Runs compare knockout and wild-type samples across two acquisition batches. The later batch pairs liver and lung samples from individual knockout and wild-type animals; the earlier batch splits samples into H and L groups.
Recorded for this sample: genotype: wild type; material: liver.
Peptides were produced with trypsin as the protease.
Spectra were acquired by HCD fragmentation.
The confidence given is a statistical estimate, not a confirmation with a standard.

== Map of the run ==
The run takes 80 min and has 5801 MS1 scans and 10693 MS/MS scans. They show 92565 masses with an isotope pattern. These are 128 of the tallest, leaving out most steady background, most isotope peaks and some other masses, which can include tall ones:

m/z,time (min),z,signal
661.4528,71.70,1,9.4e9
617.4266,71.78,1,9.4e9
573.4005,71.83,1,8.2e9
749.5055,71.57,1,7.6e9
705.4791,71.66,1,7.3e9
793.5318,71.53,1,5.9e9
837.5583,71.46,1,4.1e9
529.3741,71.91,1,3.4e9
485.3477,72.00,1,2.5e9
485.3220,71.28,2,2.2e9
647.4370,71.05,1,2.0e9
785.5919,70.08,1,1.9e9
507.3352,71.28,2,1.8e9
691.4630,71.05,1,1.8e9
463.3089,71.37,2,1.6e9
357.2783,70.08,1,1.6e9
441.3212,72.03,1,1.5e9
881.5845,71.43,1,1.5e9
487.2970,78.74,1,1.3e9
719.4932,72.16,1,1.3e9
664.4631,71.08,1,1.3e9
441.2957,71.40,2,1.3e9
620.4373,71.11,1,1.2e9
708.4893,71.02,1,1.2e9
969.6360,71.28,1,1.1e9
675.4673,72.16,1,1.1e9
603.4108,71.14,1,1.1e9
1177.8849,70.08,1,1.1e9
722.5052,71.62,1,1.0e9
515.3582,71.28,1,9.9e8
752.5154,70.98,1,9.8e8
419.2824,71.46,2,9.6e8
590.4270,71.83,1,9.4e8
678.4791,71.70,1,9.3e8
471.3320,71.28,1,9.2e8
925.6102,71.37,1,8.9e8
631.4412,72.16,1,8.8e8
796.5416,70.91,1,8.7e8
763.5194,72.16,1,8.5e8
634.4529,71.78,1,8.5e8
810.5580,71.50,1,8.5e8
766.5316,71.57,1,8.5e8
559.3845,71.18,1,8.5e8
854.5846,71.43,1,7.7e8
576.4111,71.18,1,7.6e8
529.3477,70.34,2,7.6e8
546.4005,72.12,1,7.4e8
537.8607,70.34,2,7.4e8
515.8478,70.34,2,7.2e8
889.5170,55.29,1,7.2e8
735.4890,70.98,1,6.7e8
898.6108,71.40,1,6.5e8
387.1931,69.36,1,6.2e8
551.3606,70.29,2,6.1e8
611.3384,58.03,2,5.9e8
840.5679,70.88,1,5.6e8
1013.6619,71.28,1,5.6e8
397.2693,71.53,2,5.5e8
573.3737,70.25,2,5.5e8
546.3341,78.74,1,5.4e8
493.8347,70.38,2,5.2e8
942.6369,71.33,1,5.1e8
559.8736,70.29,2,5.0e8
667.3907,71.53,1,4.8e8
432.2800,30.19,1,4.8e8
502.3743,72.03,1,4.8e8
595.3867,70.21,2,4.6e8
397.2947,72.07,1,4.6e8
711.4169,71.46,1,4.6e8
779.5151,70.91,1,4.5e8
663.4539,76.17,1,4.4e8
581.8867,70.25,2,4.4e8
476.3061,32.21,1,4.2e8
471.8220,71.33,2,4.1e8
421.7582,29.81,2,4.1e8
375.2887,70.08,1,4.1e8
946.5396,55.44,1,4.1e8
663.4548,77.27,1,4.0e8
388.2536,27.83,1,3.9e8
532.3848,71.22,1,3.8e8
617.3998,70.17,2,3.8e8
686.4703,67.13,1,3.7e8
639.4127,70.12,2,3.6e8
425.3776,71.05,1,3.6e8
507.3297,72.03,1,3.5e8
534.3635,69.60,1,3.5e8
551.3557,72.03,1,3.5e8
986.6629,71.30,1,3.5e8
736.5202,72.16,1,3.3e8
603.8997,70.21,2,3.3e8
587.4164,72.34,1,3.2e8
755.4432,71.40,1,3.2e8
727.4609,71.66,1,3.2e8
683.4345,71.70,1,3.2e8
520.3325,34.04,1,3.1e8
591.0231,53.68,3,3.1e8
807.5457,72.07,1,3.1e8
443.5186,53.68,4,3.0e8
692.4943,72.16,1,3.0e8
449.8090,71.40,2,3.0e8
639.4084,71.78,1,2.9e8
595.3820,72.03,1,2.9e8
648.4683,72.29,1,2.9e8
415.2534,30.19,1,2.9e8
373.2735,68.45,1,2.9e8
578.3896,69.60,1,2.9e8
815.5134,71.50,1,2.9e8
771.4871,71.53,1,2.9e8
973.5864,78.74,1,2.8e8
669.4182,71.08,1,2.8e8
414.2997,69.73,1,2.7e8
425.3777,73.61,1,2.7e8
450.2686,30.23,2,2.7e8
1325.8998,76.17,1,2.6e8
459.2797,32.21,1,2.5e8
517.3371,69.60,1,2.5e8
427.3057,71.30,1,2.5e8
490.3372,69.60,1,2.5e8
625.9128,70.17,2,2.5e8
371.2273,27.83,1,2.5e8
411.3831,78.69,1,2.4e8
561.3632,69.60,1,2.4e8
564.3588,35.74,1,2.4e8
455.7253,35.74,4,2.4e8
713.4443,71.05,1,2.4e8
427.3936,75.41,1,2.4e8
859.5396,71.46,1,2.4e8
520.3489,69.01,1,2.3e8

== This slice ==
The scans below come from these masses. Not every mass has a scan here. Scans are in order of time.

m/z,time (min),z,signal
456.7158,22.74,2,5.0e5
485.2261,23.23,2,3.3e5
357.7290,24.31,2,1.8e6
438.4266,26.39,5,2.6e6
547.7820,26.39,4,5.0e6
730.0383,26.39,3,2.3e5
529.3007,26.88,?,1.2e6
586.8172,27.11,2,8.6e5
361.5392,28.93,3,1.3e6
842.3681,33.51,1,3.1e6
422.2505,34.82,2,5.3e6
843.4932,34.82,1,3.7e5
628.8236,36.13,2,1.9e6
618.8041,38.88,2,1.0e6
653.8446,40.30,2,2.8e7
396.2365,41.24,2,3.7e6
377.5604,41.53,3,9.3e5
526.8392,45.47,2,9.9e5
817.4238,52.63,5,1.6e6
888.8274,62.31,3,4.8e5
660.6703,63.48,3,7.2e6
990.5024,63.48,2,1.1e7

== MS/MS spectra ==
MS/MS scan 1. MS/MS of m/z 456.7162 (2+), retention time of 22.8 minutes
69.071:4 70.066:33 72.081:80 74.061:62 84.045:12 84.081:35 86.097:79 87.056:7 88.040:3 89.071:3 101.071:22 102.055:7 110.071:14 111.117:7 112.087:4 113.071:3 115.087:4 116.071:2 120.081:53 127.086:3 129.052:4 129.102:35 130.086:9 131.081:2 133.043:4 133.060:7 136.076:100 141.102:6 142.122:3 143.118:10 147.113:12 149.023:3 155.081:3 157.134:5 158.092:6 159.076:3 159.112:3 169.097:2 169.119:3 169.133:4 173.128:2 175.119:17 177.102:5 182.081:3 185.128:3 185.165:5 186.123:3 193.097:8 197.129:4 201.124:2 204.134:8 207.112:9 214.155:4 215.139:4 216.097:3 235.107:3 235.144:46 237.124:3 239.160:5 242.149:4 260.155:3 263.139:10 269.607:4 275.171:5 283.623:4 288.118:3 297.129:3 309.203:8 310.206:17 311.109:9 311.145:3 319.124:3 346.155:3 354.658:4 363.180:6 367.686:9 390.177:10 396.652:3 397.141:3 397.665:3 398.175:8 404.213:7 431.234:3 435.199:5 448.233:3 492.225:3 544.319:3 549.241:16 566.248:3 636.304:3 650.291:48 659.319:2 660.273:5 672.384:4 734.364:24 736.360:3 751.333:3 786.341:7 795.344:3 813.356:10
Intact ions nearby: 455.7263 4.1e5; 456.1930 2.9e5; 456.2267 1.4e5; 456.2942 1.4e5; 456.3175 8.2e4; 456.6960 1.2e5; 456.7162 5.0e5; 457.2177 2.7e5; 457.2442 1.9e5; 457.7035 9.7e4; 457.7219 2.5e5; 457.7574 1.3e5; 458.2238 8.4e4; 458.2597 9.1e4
Shortlist:
1. VYTGEMGR: 99%
Marked peaks:
72.081	imm. V
74.061	imm. T
84.045	imm. E-H2O
102.055	imm. E
112.087	imm. R-NH3
136.076	imm. Y
158.092	y1-NH3
175.119	y1
235.144	a2
263.139	b2
288.118	int TGE
346.155	y3-NH3
363.180	y3
398.175	y7-H2O 2+
492.225	y4
549.241	y5
650.291	y6
795.344	y7-H2O
813.356	y7

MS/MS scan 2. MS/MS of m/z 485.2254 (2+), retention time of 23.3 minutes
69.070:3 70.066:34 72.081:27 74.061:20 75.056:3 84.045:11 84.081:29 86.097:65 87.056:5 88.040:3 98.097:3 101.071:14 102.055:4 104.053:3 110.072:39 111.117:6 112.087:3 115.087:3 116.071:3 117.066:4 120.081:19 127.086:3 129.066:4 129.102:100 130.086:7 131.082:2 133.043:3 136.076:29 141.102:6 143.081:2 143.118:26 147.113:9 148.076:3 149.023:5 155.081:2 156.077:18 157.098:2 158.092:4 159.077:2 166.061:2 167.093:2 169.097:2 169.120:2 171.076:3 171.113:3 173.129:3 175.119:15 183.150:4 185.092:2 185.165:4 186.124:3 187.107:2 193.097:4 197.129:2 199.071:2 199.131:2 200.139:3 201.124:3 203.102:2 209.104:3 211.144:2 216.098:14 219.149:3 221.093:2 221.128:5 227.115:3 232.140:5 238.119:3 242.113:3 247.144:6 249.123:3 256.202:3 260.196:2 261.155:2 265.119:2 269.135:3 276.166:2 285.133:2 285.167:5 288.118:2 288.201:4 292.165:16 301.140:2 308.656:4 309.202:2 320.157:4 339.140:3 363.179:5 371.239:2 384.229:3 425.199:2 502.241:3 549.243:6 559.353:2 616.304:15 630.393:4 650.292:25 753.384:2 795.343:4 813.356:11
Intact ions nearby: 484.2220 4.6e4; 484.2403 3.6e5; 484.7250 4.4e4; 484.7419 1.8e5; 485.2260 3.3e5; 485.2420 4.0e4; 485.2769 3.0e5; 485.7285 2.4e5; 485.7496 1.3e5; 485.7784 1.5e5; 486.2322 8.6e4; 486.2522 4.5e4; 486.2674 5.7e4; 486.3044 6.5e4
Relative to scan 1, this peptide measures about 57.02 Da heavier. The peaks in common include scan 1's y1, y3, y5, y6 and y7. Moved by the same mass: that scan's b2 to 320.157.
Shortlist:
1. (cam)-VYTGEMGR: 65%
2. anything else: 35%
Marked peaks:
72.081	imm. V
74.061	imm. T
84.045	imm. E-H2O
102.055	imm. E
104.053	imm. M
112.087	imm. R-NH3
129.102	a1
136.076	imm. Y
157.098	b1
158.092	y1-NH3
175.119	y1
232.140	y2
288.118	int TGE
292.165	a2
320.157	b2
363.179	y3
549.243	y5
650.292	y6
795.343	b7
813.356	y7

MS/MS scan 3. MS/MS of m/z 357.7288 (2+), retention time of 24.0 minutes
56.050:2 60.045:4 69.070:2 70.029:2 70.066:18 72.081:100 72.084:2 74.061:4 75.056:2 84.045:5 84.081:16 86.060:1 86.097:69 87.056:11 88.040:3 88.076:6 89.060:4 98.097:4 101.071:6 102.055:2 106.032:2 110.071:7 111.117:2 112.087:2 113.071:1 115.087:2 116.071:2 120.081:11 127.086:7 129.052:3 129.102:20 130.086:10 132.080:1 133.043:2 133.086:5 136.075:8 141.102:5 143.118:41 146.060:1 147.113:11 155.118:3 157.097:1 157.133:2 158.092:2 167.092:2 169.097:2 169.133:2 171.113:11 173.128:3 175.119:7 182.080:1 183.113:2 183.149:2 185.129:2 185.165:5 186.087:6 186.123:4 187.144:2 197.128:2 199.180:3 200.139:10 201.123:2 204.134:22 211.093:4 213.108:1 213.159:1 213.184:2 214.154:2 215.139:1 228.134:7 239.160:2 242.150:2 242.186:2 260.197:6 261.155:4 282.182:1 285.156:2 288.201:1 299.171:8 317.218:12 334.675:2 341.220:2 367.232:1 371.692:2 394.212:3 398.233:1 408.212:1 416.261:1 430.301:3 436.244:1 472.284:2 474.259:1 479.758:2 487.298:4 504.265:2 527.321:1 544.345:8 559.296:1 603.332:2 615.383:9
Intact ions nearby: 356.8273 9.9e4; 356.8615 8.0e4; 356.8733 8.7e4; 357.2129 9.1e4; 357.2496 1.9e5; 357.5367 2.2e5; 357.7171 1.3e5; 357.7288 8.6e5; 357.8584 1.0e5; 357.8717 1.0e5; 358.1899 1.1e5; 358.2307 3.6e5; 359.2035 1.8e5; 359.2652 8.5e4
Shortlist: unassigned

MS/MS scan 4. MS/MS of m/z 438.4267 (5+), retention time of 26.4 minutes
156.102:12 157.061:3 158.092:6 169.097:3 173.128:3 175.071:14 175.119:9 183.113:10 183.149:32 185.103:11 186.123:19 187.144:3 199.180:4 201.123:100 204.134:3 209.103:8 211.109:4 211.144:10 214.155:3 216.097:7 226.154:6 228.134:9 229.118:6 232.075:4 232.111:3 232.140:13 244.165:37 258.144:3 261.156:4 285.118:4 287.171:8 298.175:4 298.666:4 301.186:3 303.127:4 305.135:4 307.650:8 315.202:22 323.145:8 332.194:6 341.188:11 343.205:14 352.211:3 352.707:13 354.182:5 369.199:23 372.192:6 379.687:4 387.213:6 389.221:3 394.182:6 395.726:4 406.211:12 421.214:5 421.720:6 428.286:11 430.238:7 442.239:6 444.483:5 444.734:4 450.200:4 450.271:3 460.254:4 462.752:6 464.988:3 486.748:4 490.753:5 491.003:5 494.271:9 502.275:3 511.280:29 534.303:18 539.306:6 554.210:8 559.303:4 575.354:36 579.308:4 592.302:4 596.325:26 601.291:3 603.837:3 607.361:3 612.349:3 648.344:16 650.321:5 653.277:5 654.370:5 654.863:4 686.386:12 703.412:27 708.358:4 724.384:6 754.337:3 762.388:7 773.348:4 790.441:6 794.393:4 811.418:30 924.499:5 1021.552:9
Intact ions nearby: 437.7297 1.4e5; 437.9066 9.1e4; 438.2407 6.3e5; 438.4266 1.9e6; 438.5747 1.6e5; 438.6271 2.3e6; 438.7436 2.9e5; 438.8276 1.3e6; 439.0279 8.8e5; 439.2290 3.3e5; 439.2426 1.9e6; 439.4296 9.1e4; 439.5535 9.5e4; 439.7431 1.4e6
Shortlist:
1. DINAHAC(cam)VTGKPISQGGIHGR: 99%
Marked peaks:
158.092	y1-NH3
175.119	y1
185.103	y3 2+
201.123	a2
211.109	b2-H2O
228.134	int GGI
229.118	b2
232.140	y2
258.144	int VTG
287.171	int TGK
298.175	int PIS
298.666	y6 2+
323.145	int NAH
341.188	y10 3+
354.182	y7-NH3 2+
369.199	y3
394.182	int NAHA
406.211	y8 2+
462.752	y9 2+
502.275	y10-H2O 2+
511.280	y10 2+
539.306	y5
592.302	y17 3+
596.325	y6
603.837	y12 2+
724.384	y7
794.393	y8-NH3
811.418	y8
924.499	y9
1021.552	y10

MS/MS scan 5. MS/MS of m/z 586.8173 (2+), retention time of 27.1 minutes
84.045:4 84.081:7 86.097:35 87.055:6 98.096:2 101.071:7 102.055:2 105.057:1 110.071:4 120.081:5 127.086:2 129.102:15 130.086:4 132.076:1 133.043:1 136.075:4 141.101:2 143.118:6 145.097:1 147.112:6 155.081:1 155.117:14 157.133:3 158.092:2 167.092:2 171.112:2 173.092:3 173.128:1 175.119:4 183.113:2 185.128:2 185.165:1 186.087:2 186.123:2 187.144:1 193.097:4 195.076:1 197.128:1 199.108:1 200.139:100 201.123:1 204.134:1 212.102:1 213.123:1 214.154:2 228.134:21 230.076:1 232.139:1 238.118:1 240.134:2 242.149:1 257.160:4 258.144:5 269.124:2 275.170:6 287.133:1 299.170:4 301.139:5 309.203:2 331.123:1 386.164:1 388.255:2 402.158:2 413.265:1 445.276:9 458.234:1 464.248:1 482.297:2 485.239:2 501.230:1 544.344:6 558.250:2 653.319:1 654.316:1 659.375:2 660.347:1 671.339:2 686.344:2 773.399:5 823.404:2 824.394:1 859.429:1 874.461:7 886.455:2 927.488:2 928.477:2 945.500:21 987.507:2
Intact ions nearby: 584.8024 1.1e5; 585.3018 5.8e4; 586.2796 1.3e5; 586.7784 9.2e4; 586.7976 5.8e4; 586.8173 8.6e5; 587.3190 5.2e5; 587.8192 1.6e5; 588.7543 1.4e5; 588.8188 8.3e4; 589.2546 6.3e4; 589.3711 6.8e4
Shortlist:
1. (cam)-GIATNDVGIQK: 70%
2. anything else: 30%
Marked peaks:
84.045	imm. Q-NH3
84.081	imm. K-NH3
86.097	imm. L/I
87.055	a1
101.071	imm. Q
129.102	y1-H2O
130.086	y1-NH3
143.118	int GI-CO
145.097	int AT-CO
147.112	y1
155.081	int AT-H2O
157.133	int IA-CO
171.112	int GI
173.092	int AT
185.128	int IA
200.139	a2
214.154	int IQ-CO
228.134	b2
230.076	int ND
242.149	int IQ
257.160	y2-H2O
258.144	y2-NH3
269.124	int ATN-H2O
275.170	y2
287.133	int ATN
299.170	b3
331.123	int TND
386.164	int NDVG
388.255	y3
402.158	int ATND
445.276	y4
464.248	y9-H2O 2+
544.344	y5
659.375	y6
874.461	y8
927.488	y9-H2O
928.477	y9-NH3
945.500	y9

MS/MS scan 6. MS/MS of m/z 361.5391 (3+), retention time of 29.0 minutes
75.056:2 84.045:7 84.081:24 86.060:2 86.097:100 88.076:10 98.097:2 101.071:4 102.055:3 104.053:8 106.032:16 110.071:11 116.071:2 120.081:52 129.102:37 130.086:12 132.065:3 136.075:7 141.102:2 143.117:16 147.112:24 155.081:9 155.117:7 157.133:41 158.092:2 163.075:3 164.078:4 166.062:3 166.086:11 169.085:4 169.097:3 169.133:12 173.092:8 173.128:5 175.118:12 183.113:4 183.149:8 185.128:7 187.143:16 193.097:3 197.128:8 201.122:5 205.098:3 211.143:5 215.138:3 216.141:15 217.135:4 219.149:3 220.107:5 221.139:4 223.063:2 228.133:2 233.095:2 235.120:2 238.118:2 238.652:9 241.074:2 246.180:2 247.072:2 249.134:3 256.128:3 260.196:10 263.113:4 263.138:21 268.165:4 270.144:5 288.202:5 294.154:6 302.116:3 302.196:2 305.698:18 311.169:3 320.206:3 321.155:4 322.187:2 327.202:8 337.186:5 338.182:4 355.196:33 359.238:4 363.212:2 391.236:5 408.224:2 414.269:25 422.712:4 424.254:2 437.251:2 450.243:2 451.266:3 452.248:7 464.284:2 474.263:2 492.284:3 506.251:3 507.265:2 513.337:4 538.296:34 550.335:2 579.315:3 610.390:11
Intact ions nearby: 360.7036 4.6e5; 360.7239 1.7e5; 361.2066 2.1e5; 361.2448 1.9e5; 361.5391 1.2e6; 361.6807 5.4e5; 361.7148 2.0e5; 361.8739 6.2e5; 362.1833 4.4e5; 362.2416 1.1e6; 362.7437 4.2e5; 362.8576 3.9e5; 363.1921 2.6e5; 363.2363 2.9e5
Shortlist:
1. (cam)-VHPISTMIK: 60%
2. VH(cam)PISTMIK: 10%
3. anything else: 30%
The fragments leave the site open.
Marked peaks, assuming the first:
84.081	imm. K-NH3
86.097	imm. L/I
104.053	imm. M
110.071	imm. H
129.102	a1
130.086	y1-NH3
147.112	y1
260.196	y2
294.154	b2
363.212	a3
391.236	y3
492.284	y4
579.315	y5

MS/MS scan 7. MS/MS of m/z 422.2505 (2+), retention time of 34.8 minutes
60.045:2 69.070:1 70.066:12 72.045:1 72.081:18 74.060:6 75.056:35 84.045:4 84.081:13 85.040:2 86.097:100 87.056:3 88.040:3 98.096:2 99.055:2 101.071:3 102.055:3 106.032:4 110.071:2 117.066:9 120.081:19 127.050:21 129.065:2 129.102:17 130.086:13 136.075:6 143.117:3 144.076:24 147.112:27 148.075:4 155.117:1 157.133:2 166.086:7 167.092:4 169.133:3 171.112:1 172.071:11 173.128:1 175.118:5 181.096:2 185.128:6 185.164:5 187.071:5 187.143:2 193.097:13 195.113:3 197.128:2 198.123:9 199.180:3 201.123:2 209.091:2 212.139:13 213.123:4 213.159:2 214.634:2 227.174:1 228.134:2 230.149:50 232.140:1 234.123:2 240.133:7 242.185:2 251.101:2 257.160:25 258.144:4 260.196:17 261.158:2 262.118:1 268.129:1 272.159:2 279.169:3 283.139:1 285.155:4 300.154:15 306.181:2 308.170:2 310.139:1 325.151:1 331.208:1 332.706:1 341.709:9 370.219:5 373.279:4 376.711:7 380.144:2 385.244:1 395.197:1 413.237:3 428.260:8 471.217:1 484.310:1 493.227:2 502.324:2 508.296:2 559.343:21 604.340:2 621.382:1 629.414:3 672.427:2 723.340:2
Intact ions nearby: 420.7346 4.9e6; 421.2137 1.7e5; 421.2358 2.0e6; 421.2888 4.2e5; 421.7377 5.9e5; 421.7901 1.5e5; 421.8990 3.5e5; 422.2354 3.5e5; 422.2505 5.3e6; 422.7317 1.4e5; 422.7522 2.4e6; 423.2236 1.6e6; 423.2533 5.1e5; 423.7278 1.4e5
Shortlist:
1. (cam)-NLGEILK: 90%
Marked peaks:
84.045	imm. E-H2O
84.081	imm. K-NH3
86.097	imm. L/I
87.056	imm. N
102.055	imm. E
129.102	y1-H2O
130.086	y1-NH3
144.076	a1
147.112	y1
172.071	b1
242.185	y2-H2O
257.160	a2
260.196	y2
268.129	b2-NH3
285.155	b2
300.154	int LGE
325.151	b3-NH3
373.279	y3
413.237	int LGEI
471.217	b4
484.310	y4-H2O
502.324	y4
559.343	y5
672.427	y6

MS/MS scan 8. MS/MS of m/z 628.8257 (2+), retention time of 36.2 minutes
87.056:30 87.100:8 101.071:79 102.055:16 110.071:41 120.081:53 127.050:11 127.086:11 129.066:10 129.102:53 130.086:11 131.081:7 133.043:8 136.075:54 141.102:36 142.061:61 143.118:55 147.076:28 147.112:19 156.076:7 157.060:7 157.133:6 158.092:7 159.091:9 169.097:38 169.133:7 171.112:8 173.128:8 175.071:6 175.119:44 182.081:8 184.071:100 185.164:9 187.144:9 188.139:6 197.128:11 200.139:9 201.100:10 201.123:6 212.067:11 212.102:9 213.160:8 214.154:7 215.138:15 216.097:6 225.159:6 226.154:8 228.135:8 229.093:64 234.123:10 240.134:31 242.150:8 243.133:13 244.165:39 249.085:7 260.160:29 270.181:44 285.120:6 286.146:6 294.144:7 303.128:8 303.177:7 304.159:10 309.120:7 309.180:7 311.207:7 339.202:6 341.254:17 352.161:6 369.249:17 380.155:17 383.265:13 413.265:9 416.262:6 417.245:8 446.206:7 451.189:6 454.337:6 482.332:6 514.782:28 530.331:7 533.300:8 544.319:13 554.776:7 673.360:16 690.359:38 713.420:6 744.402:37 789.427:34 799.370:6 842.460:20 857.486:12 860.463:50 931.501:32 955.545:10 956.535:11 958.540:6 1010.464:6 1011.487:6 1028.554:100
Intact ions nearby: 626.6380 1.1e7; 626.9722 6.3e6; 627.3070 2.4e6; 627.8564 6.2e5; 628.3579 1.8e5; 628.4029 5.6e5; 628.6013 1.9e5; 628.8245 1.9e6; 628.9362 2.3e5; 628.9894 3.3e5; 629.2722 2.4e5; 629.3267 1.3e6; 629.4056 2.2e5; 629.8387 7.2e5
Shortlist:
1. (cam)-GNPAAVC(cam)LLER: 60%
2. anything else: 40%
Marked peaks:
87.056	a1
102.055	imm. E
133.043	imm. C(cam)
158.092	y1-NH3
175.119	y1
201.100	a2
212.067	b2-NH3
229.093	b2
240.134	int PAA
242.150	int AAV
304.159	y2
309.120	b3-NH3
339.202	int PAAV
380.155	b4-NH3
417.245	y3
451.189	b5-NH3
514.782	y9 2+
530.331	y4
690.359	y5
789.427	y6
842.460	y7-H2O
860.463	y7
931.501	y8
1028.554	y9

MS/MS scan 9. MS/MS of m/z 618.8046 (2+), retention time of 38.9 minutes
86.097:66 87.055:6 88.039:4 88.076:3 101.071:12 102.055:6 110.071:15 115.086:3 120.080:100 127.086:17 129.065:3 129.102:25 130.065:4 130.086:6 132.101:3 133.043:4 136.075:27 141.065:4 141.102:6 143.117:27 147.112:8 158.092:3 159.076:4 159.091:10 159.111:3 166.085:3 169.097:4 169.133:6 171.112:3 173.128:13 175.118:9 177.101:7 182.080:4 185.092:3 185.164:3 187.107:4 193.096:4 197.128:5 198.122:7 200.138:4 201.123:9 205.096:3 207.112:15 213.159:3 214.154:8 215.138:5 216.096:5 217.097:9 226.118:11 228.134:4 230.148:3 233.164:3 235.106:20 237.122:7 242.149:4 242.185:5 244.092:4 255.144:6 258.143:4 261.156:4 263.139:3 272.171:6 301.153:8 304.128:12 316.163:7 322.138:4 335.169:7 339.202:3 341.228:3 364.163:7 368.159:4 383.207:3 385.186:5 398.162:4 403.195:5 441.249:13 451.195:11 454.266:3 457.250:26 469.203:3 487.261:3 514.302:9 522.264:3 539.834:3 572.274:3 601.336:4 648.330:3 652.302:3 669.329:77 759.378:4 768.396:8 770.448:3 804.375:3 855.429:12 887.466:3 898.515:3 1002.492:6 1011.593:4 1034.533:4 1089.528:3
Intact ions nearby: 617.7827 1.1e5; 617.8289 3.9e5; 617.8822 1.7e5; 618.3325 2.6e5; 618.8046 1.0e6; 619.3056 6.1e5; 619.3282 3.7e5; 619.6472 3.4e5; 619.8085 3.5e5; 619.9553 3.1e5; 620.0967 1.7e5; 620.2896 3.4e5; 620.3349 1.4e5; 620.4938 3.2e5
Shortlist:
1. FSFSVPDGQPR: 99%
Marked peaks:
88.039	imm. D
101.071	imm. Q
120.080	imm. F
158.092	y1-NH3
175.118	y1
207.112	a2
217.097	b2-H2O
235.106	b2
255.144	y2-NH3
272.171	y2
304.128	int SFS-H2O
322.138	int SFS
335.169	y6 2+
364.163	b3-H2O
383.207	y3-NH3
398.162	int PDGQ
451.195	b4-H2O
457.250	y4
469.203	b4
572.274	y5
652.302	y6-NH3
669.329	y6
768.396	y7
855.429	y8
1002.492	y9
1089.528	y10

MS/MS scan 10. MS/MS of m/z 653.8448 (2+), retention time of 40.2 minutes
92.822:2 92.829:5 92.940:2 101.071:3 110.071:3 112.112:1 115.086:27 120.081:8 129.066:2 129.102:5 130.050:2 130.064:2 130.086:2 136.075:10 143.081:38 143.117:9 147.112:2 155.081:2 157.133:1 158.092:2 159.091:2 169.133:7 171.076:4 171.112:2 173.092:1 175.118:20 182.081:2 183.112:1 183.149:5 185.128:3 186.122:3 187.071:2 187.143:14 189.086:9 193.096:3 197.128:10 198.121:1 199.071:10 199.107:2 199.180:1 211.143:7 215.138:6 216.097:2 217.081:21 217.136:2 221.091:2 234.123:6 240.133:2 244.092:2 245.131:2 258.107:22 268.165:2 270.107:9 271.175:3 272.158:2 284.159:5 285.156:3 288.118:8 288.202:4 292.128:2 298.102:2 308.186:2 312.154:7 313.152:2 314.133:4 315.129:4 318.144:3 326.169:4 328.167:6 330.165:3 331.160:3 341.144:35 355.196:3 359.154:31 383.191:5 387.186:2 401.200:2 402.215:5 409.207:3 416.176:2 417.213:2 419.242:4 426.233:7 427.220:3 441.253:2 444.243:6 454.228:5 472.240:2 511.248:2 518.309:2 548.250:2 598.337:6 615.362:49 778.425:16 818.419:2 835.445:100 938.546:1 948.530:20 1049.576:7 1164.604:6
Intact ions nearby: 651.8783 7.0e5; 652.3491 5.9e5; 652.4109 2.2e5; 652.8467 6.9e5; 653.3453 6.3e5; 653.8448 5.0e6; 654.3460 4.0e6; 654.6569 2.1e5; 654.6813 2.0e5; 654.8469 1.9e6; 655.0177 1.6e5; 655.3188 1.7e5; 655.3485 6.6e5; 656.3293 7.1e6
Shortlist:
1. AADTIGYPVMIR: 99%
Marked peaks:
115.086	a2
136.075	imm. Y
143.081	b2
143.117	int IG-CO
158.092	y1-NH3
169.133	int PV-CO
171.112	int IG
175.118	y1
187.071	int AD
187.143	int TI-CO
189.086	int DT-CO
193.096	int GY-CO
197.128	int PV
199.071	int DT-H2O
215.138	int TI
217.081	int DT
217.136	int MI-CO
221.091	int GY
245.131	int MI
258.107	b3
270.107	int ADT-H2O
271.175	y2-NH3
272.158	int TIG
288.118	int ADT
288.202	y2
312.154	int DTI-H2O
318.144	int GYP
328.167	int PVM
330.165	int DTI
331.160	a4
341.144	b4-H2O
359.154	b4
387.186	int DTIG
401.200	int ADTI
402.215	y3-NH3
417.213	int GYPV
419.242	y3
441.253	int PVMI
444.243	a5
454.228	b5-H2O
472.240	b5
511.248	b6-H2O
518.309	y4
598.337	y5-NH3
615.362	y5
778.425	y6
818.419	y7-NH3
835.445	y7
948.530	y8
1049.576	y9
1164.604	y10

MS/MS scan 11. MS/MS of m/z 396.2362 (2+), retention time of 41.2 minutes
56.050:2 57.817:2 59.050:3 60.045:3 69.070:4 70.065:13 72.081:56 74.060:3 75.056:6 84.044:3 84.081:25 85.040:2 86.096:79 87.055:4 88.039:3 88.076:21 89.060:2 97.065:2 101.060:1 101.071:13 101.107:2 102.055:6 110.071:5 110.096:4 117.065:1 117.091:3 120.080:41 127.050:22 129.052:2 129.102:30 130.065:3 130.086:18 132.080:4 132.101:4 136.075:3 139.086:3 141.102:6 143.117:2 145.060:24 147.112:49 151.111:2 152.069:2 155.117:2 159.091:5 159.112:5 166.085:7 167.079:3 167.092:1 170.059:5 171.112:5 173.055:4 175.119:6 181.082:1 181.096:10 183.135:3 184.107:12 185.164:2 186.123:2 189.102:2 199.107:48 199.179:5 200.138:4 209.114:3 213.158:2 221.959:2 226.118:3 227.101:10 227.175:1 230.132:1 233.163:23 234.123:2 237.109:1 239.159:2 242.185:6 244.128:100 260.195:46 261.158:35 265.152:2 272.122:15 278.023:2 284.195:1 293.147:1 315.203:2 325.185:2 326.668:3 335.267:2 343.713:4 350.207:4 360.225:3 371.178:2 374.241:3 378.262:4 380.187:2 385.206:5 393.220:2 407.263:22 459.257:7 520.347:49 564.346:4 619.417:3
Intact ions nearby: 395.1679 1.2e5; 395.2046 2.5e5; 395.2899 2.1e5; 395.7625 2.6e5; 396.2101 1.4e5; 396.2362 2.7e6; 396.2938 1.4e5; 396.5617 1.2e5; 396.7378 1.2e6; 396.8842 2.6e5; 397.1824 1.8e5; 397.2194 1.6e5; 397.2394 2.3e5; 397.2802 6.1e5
Shortlist:
1. DGVLFLK: 35%
2. DGVIFLK: 35%
3. anything else: 30%
The sequence fits with Ile and with Leu.
Marked peaks, assuming the first:
72.081	imm. V
84.081	imm. K-NH3
86.096	imm. L/I
88.039	a1
101.107	imm. K
120.080	imm. F
129.102	y1-H2O
130.086	y1-NH3
145.060	a2
147.112	y1
173.055	b2
185.164	int VL-CO
213.158	int VL
233.163	int LF-CO
242.185	y2-H2O
244.128	a3
260.195	y2
261.158	int LF
272.122	b3
360.225	int VLF
374.241	int LFL
385.206	b4
407.263	y3
520.347	y4
619.417	y5

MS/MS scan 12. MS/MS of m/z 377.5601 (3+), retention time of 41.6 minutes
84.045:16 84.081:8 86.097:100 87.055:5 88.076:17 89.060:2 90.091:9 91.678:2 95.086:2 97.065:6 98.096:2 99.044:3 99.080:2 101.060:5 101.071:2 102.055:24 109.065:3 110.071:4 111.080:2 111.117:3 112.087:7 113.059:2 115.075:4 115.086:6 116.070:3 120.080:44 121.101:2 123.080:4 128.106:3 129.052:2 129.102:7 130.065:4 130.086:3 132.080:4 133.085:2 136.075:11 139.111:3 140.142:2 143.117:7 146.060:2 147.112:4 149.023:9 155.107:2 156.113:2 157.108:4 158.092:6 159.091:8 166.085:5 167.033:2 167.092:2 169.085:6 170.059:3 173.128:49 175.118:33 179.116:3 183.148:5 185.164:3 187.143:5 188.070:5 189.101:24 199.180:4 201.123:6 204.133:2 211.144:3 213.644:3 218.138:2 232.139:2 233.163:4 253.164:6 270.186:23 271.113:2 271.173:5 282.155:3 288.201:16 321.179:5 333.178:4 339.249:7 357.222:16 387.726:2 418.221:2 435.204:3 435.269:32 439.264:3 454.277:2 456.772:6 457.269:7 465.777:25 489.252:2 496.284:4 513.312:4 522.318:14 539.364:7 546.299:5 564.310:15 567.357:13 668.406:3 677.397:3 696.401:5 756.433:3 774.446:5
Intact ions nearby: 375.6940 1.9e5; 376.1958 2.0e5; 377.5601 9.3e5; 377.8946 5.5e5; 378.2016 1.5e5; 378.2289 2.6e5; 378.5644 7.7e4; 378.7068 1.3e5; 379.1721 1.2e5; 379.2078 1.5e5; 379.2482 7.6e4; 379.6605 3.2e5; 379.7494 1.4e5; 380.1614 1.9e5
Shortlist:
1. SLRPLEFLR: 99%
Marked peaks:
84.045	imm. E-H2O
86.097	imm. L/I
102.055	imm. E
112.087	imm. R-NH3
120.080	imm. F
157.108	y1-H2O
158.092	y1-NH3
173.128	a2
175.118	y1
179.116	b3 2+
183.148	int PL-CO
201.123	b2
211.144	int PL
218.138	y3 2+
271.173	y2-NH3
288.201	y2
357.222	b3
387.726	y6 2+
435.269	y3
454.277	b4
456.772	y7-H2O 2+
457.269	y7-H2O 2+ M+1
465.777	y7 2+
496.284	int RPLE
513.312	y8-H2O 2+
522.318	y8 2+
539.364	a5
546.299	y4-H2O
564.310	y4
567.357	b5
668.406	a6
677.397	y5
696.401	b6
756.433	y6-H2O
774.446	y6

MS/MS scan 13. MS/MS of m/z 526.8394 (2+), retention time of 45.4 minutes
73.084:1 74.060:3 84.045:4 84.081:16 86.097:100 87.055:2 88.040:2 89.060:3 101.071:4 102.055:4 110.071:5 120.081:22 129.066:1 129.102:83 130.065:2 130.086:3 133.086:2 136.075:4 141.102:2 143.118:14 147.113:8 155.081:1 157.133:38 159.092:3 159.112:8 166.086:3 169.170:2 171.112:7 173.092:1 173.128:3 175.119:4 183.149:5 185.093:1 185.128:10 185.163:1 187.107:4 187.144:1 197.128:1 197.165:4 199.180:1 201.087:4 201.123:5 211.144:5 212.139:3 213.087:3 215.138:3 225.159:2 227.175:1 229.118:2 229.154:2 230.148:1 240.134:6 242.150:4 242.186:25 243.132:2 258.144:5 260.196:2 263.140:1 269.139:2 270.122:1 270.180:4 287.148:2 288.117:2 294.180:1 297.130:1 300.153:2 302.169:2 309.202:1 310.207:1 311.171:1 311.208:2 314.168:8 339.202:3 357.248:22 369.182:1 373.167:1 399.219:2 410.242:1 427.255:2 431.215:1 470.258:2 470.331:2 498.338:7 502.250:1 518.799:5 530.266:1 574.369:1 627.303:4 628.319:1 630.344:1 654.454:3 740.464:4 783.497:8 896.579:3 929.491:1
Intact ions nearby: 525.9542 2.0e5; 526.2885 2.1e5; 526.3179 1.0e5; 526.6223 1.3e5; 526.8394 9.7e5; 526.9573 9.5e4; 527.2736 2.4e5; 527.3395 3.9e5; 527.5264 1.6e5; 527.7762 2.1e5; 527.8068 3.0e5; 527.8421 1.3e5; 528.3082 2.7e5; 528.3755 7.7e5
Shortlist:
1. (cam)-VLEALLPLK: 75%
2. anything else: 25%
Marked peaks:
84.045	imm. E-H2O
84.081	imm. K-NH3
86.097	imm. L/I
102.055	imm. E
129.102	a1
130.086	y1-NH3
147.113	y1
157.133	int AL-CO
173.092	int EA-CO
183.149	int LP-CO
185.128	int AL
199.180	int LL-CO
201.087	int EA
211.144	int LP
215.138	int LE-CO
227.175	int LL
242.186	a2
243.132	int LE
260.196	y2
270.180	b2
314.168	int LEA
357.248	y3
399.219	b3
427.255	int LEAL
470.258	b4
470.331	y4
654.454	y6
783.497	y7
896.579	y8

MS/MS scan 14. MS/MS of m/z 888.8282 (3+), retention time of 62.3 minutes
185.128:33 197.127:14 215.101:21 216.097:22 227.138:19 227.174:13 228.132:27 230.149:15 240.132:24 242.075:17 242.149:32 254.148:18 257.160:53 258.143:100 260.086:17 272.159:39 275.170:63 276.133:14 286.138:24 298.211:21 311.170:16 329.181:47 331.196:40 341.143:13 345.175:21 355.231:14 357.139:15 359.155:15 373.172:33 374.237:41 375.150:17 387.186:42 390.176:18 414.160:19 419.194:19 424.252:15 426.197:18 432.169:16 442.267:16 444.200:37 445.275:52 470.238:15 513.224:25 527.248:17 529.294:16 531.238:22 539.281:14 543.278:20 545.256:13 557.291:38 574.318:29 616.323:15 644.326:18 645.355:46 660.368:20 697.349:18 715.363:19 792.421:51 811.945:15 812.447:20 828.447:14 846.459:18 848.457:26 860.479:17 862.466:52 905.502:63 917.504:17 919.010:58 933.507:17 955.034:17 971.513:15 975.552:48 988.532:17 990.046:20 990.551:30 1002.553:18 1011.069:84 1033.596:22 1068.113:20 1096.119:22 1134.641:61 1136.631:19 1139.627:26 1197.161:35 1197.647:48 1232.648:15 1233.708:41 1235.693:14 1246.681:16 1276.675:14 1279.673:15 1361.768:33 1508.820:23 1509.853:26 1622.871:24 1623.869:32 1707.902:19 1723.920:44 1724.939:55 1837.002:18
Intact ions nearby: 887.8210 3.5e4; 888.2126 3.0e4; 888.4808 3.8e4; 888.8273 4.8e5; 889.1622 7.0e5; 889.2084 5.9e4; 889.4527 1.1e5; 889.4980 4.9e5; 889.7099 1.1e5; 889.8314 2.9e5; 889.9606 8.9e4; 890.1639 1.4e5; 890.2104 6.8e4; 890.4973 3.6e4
Shortlist:
1. TAVDSGIALLTNFQVTKLFAEAVQK: 99%
Marked peaks:
185.128	int IA
215.101	int VD
216.097	int TN
227.174	int LL
228.132	int QV
230.149	int TK
242.075	int DSG-H2O
242.149	int GIA
254.148	b3-H2O
257.160	y2-H2O
258.143	y2-NH3
260.086	int DSG
272.159	b3
275.170	y2
276.133	int FQ
286.138	int AVD
298.211	int IAL
311.170	int LTN-H2O
329.181	int LTN
355.231	int GIAL
359.155	int VDSG
373.172	int AVDS
374.237	y3
387.186	b4
390.176	int NFQ
419.194	int FAEA
445.275	y4
513.224	b6-H2O
531.238	b6
557.291	y5-NH3
574.318	y5
616.323	a7
644.326	b7
645.355	y6
697.349	b8-H2O
715.363	b8
792.421	y7
811.945	y14 2+
812.447	y14 2+ M+1
828.447	b9
862.466	y15 2+
905.502	y8
919.010	y16 2+
975.552	y17 2+
1002.553	y18-NH3 2+
1011.069	y18 2+
1033.596	y9
1096.119	y20 2+
1134.641	y10
1139.627	y21 2+
1197.161	y22 2+
1233.708	y11
1246.681	y23 2+
1361.768	y12
1508.820	y13
1622.871	y14
1623.869	y14 M+1
1723.920	y15
1837.002	y16

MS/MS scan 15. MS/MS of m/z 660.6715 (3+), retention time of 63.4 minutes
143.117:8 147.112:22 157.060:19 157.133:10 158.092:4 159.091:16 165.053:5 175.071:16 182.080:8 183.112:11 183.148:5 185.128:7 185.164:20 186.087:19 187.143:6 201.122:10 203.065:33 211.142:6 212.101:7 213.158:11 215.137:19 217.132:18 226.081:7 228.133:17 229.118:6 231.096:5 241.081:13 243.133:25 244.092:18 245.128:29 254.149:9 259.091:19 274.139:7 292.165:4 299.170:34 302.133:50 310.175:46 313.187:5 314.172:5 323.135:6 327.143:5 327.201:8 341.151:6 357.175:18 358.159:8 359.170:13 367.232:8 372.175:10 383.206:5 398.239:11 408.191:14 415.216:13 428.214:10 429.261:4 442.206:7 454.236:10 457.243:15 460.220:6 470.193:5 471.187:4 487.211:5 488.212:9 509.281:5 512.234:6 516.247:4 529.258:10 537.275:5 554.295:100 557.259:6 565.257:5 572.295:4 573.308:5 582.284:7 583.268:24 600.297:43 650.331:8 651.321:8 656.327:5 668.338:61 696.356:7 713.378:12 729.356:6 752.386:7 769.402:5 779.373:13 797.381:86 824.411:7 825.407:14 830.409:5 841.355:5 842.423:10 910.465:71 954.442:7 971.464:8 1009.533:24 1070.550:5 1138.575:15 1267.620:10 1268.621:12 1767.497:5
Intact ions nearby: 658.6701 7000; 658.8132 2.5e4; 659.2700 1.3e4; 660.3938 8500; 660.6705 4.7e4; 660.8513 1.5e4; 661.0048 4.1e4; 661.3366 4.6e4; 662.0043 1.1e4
Shortlist:
1. SDVLNALEEVIENPFYK: 99%
Marked peaks:
147.112	y1
157.133	int AL-CO
158.092	int NA-CO
175.071	a2
185.128	int AL
185.164	int VL-CO
186.087	int NA
201.122	int EV-CO
203.065	b2
212.101	int NP
213.158	int VL
215.137	int LE-CO
217.132	int PF-CO
226.081	int EN-H2O
228.133	int LN
229.118	int EV
231.096	int EE-CO
241.081	int EE-H2O
243.133	int LE
244.092	int EN
245.128	int PF
259.091	int EE
274.139	a3
292.165	y2-H2O
299.170	int LNA
302.133	b3
310.175	y2
314.172	int ALE
327.201	int VLN
357.175	int IEN
358.159	int EEV
359.170	int NPF
372.175	int LEE
398.239	int VLNA
408.191	int PFY
415.216	b4
428.214	int NALE
457.243	y3
488.212	int ENPF
512.234	b5-NH3
529.258	b5
537.275	y4-NH3
554.295	y4
582.284	b6-H2O
583.268	b6-NH3
600.297	b6
668.338	y5
696.356	b7-NH3
713.378	b7
779.373	y6-H2O
797.381	y6
824.411	b8-H2O
842.423	b8
910.465	y7
954.442	b9-NH3
971.464	b9
1009.533	y8
1138.575	y9
1267.620	y10
1268.621	y10 M+1

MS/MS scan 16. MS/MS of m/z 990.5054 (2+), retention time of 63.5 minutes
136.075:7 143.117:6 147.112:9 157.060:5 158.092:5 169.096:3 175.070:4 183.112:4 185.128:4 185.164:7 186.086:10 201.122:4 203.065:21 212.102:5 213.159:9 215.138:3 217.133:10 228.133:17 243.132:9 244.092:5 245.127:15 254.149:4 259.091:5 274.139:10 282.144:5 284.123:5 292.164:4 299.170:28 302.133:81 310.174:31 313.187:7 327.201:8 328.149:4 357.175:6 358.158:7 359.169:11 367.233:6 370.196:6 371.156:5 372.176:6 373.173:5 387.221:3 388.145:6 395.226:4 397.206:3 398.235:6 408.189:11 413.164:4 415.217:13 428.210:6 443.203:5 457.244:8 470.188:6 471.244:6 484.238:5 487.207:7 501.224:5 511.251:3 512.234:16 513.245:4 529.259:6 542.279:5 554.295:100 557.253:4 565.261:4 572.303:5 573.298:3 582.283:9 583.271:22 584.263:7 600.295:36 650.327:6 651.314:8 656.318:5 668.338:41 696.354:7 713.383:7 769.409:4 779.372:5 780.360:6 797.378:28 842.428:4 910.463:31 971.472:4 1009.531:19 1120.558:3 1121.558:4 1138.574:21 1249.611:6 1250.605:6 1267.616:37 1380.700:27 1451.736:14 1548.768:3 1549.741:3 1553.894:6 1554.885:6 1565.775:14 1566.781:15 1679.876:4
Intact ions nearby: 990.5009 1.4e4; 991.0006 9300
The same neutral mass as scan 15, in a different charge state and at about the same time. The peaks in common include that scan's y3, y4, y5, y6, y7, y8, y9 and y10.
Shortlist:
1. SDVLNALEEVIENPFYK: 99%
Marked peaks:
136.075	imm. Y
147.112	y1
158.092	int NA-CO
175.070	a2
185.128	int AL
185.164	int VL-CO
186.086	int NA
203.065	b2
212.102	int NP
213.159	int VL
215.138	int LE-CO
217.133	int PF-CO
228.133	int LN
243.132	int LE
244.092	int EN
245.127	int PF
259.091	int EE
274.139	a3
284.123	b3-H2O
292.164	y2-H2O
299.170	int LNA
302.133	b3
310.174	y2
327.201	int VLN
357.175	int IEN
358.158	int EEV
359.169	int NPF
372.176	int LEE
387.221	a4
397.206	b4-H2O
408.189	int PFY
415.217	b4
428.210	int NALE
457.244	y3
471.244	int LEEV
511.251	b5-H2O
512.234	b5-NH3
529.259	b5
554.295	y4
572.303	a6
582.283	b6-H2O
583.271	b6-NH3
600.295	b6
651.314	y5-NH3
668.338	y5
696.354	b7-NH3
713.383	b7
779.372	y6-H2O
780.360	y6-NH3
797.378	y6
842.428	b8
910.463	y7
971.472	b9
1009.531	y8
1120.558	y9-H2O
1121.558	y9-H2O M+1
1138.574	y9
1249.611	y10-H2O
1250.605	y10-H2O M+1
1267.616	y10
1380.700	y11
1451.736	y12
1565.775	y13
1566.781	y13 M+1

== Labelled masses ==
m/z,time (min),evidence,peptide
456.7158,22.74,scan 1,VYTGEMGR
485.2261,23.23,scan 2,(cam)-VYTGEMGR (uncertain)
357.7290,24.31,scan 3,unknown
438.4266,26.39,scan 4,DINAHAC(cam)VTGKPISQGGIHGR
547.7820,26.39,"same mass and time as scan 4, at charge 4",DINAHAC(cam)VTGKPISQGGIHGR
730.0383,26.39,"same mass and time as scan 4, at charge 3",DINAHAC(cam)VTGKPISQGGIHGR
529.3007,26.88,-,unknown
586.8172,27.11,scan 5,(cam)-GIATNDVGIQK (uncertain)
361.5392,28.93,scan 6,(cam)-VHPISTMIK (uncertain)
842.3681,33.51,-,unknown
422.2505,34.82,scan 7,(cam)-NLGEILK
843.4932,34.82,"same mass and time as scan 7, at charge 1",(cam)-NLGEILK
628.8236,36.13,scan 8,(cam)-GNPAAVC(cam)LLER (uncertain)
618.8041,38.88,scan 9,FSFSVPDGQPR
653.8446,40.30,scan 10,AADTIGYPVMIR
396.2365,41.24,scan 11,DGVLFLK (only a guess)
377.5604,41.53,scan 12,SLRPLEFLR
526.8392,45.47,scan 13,(cam)-VLEALLPLK (uncertain)
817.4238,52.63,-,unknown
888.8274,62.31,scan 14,TAVDSGIALLTNFQVTKLFAEAVQK
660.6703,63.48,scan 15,SDVLNALEEVIENPFYK
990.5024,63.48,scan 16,SDVLNALEEVIENPFYK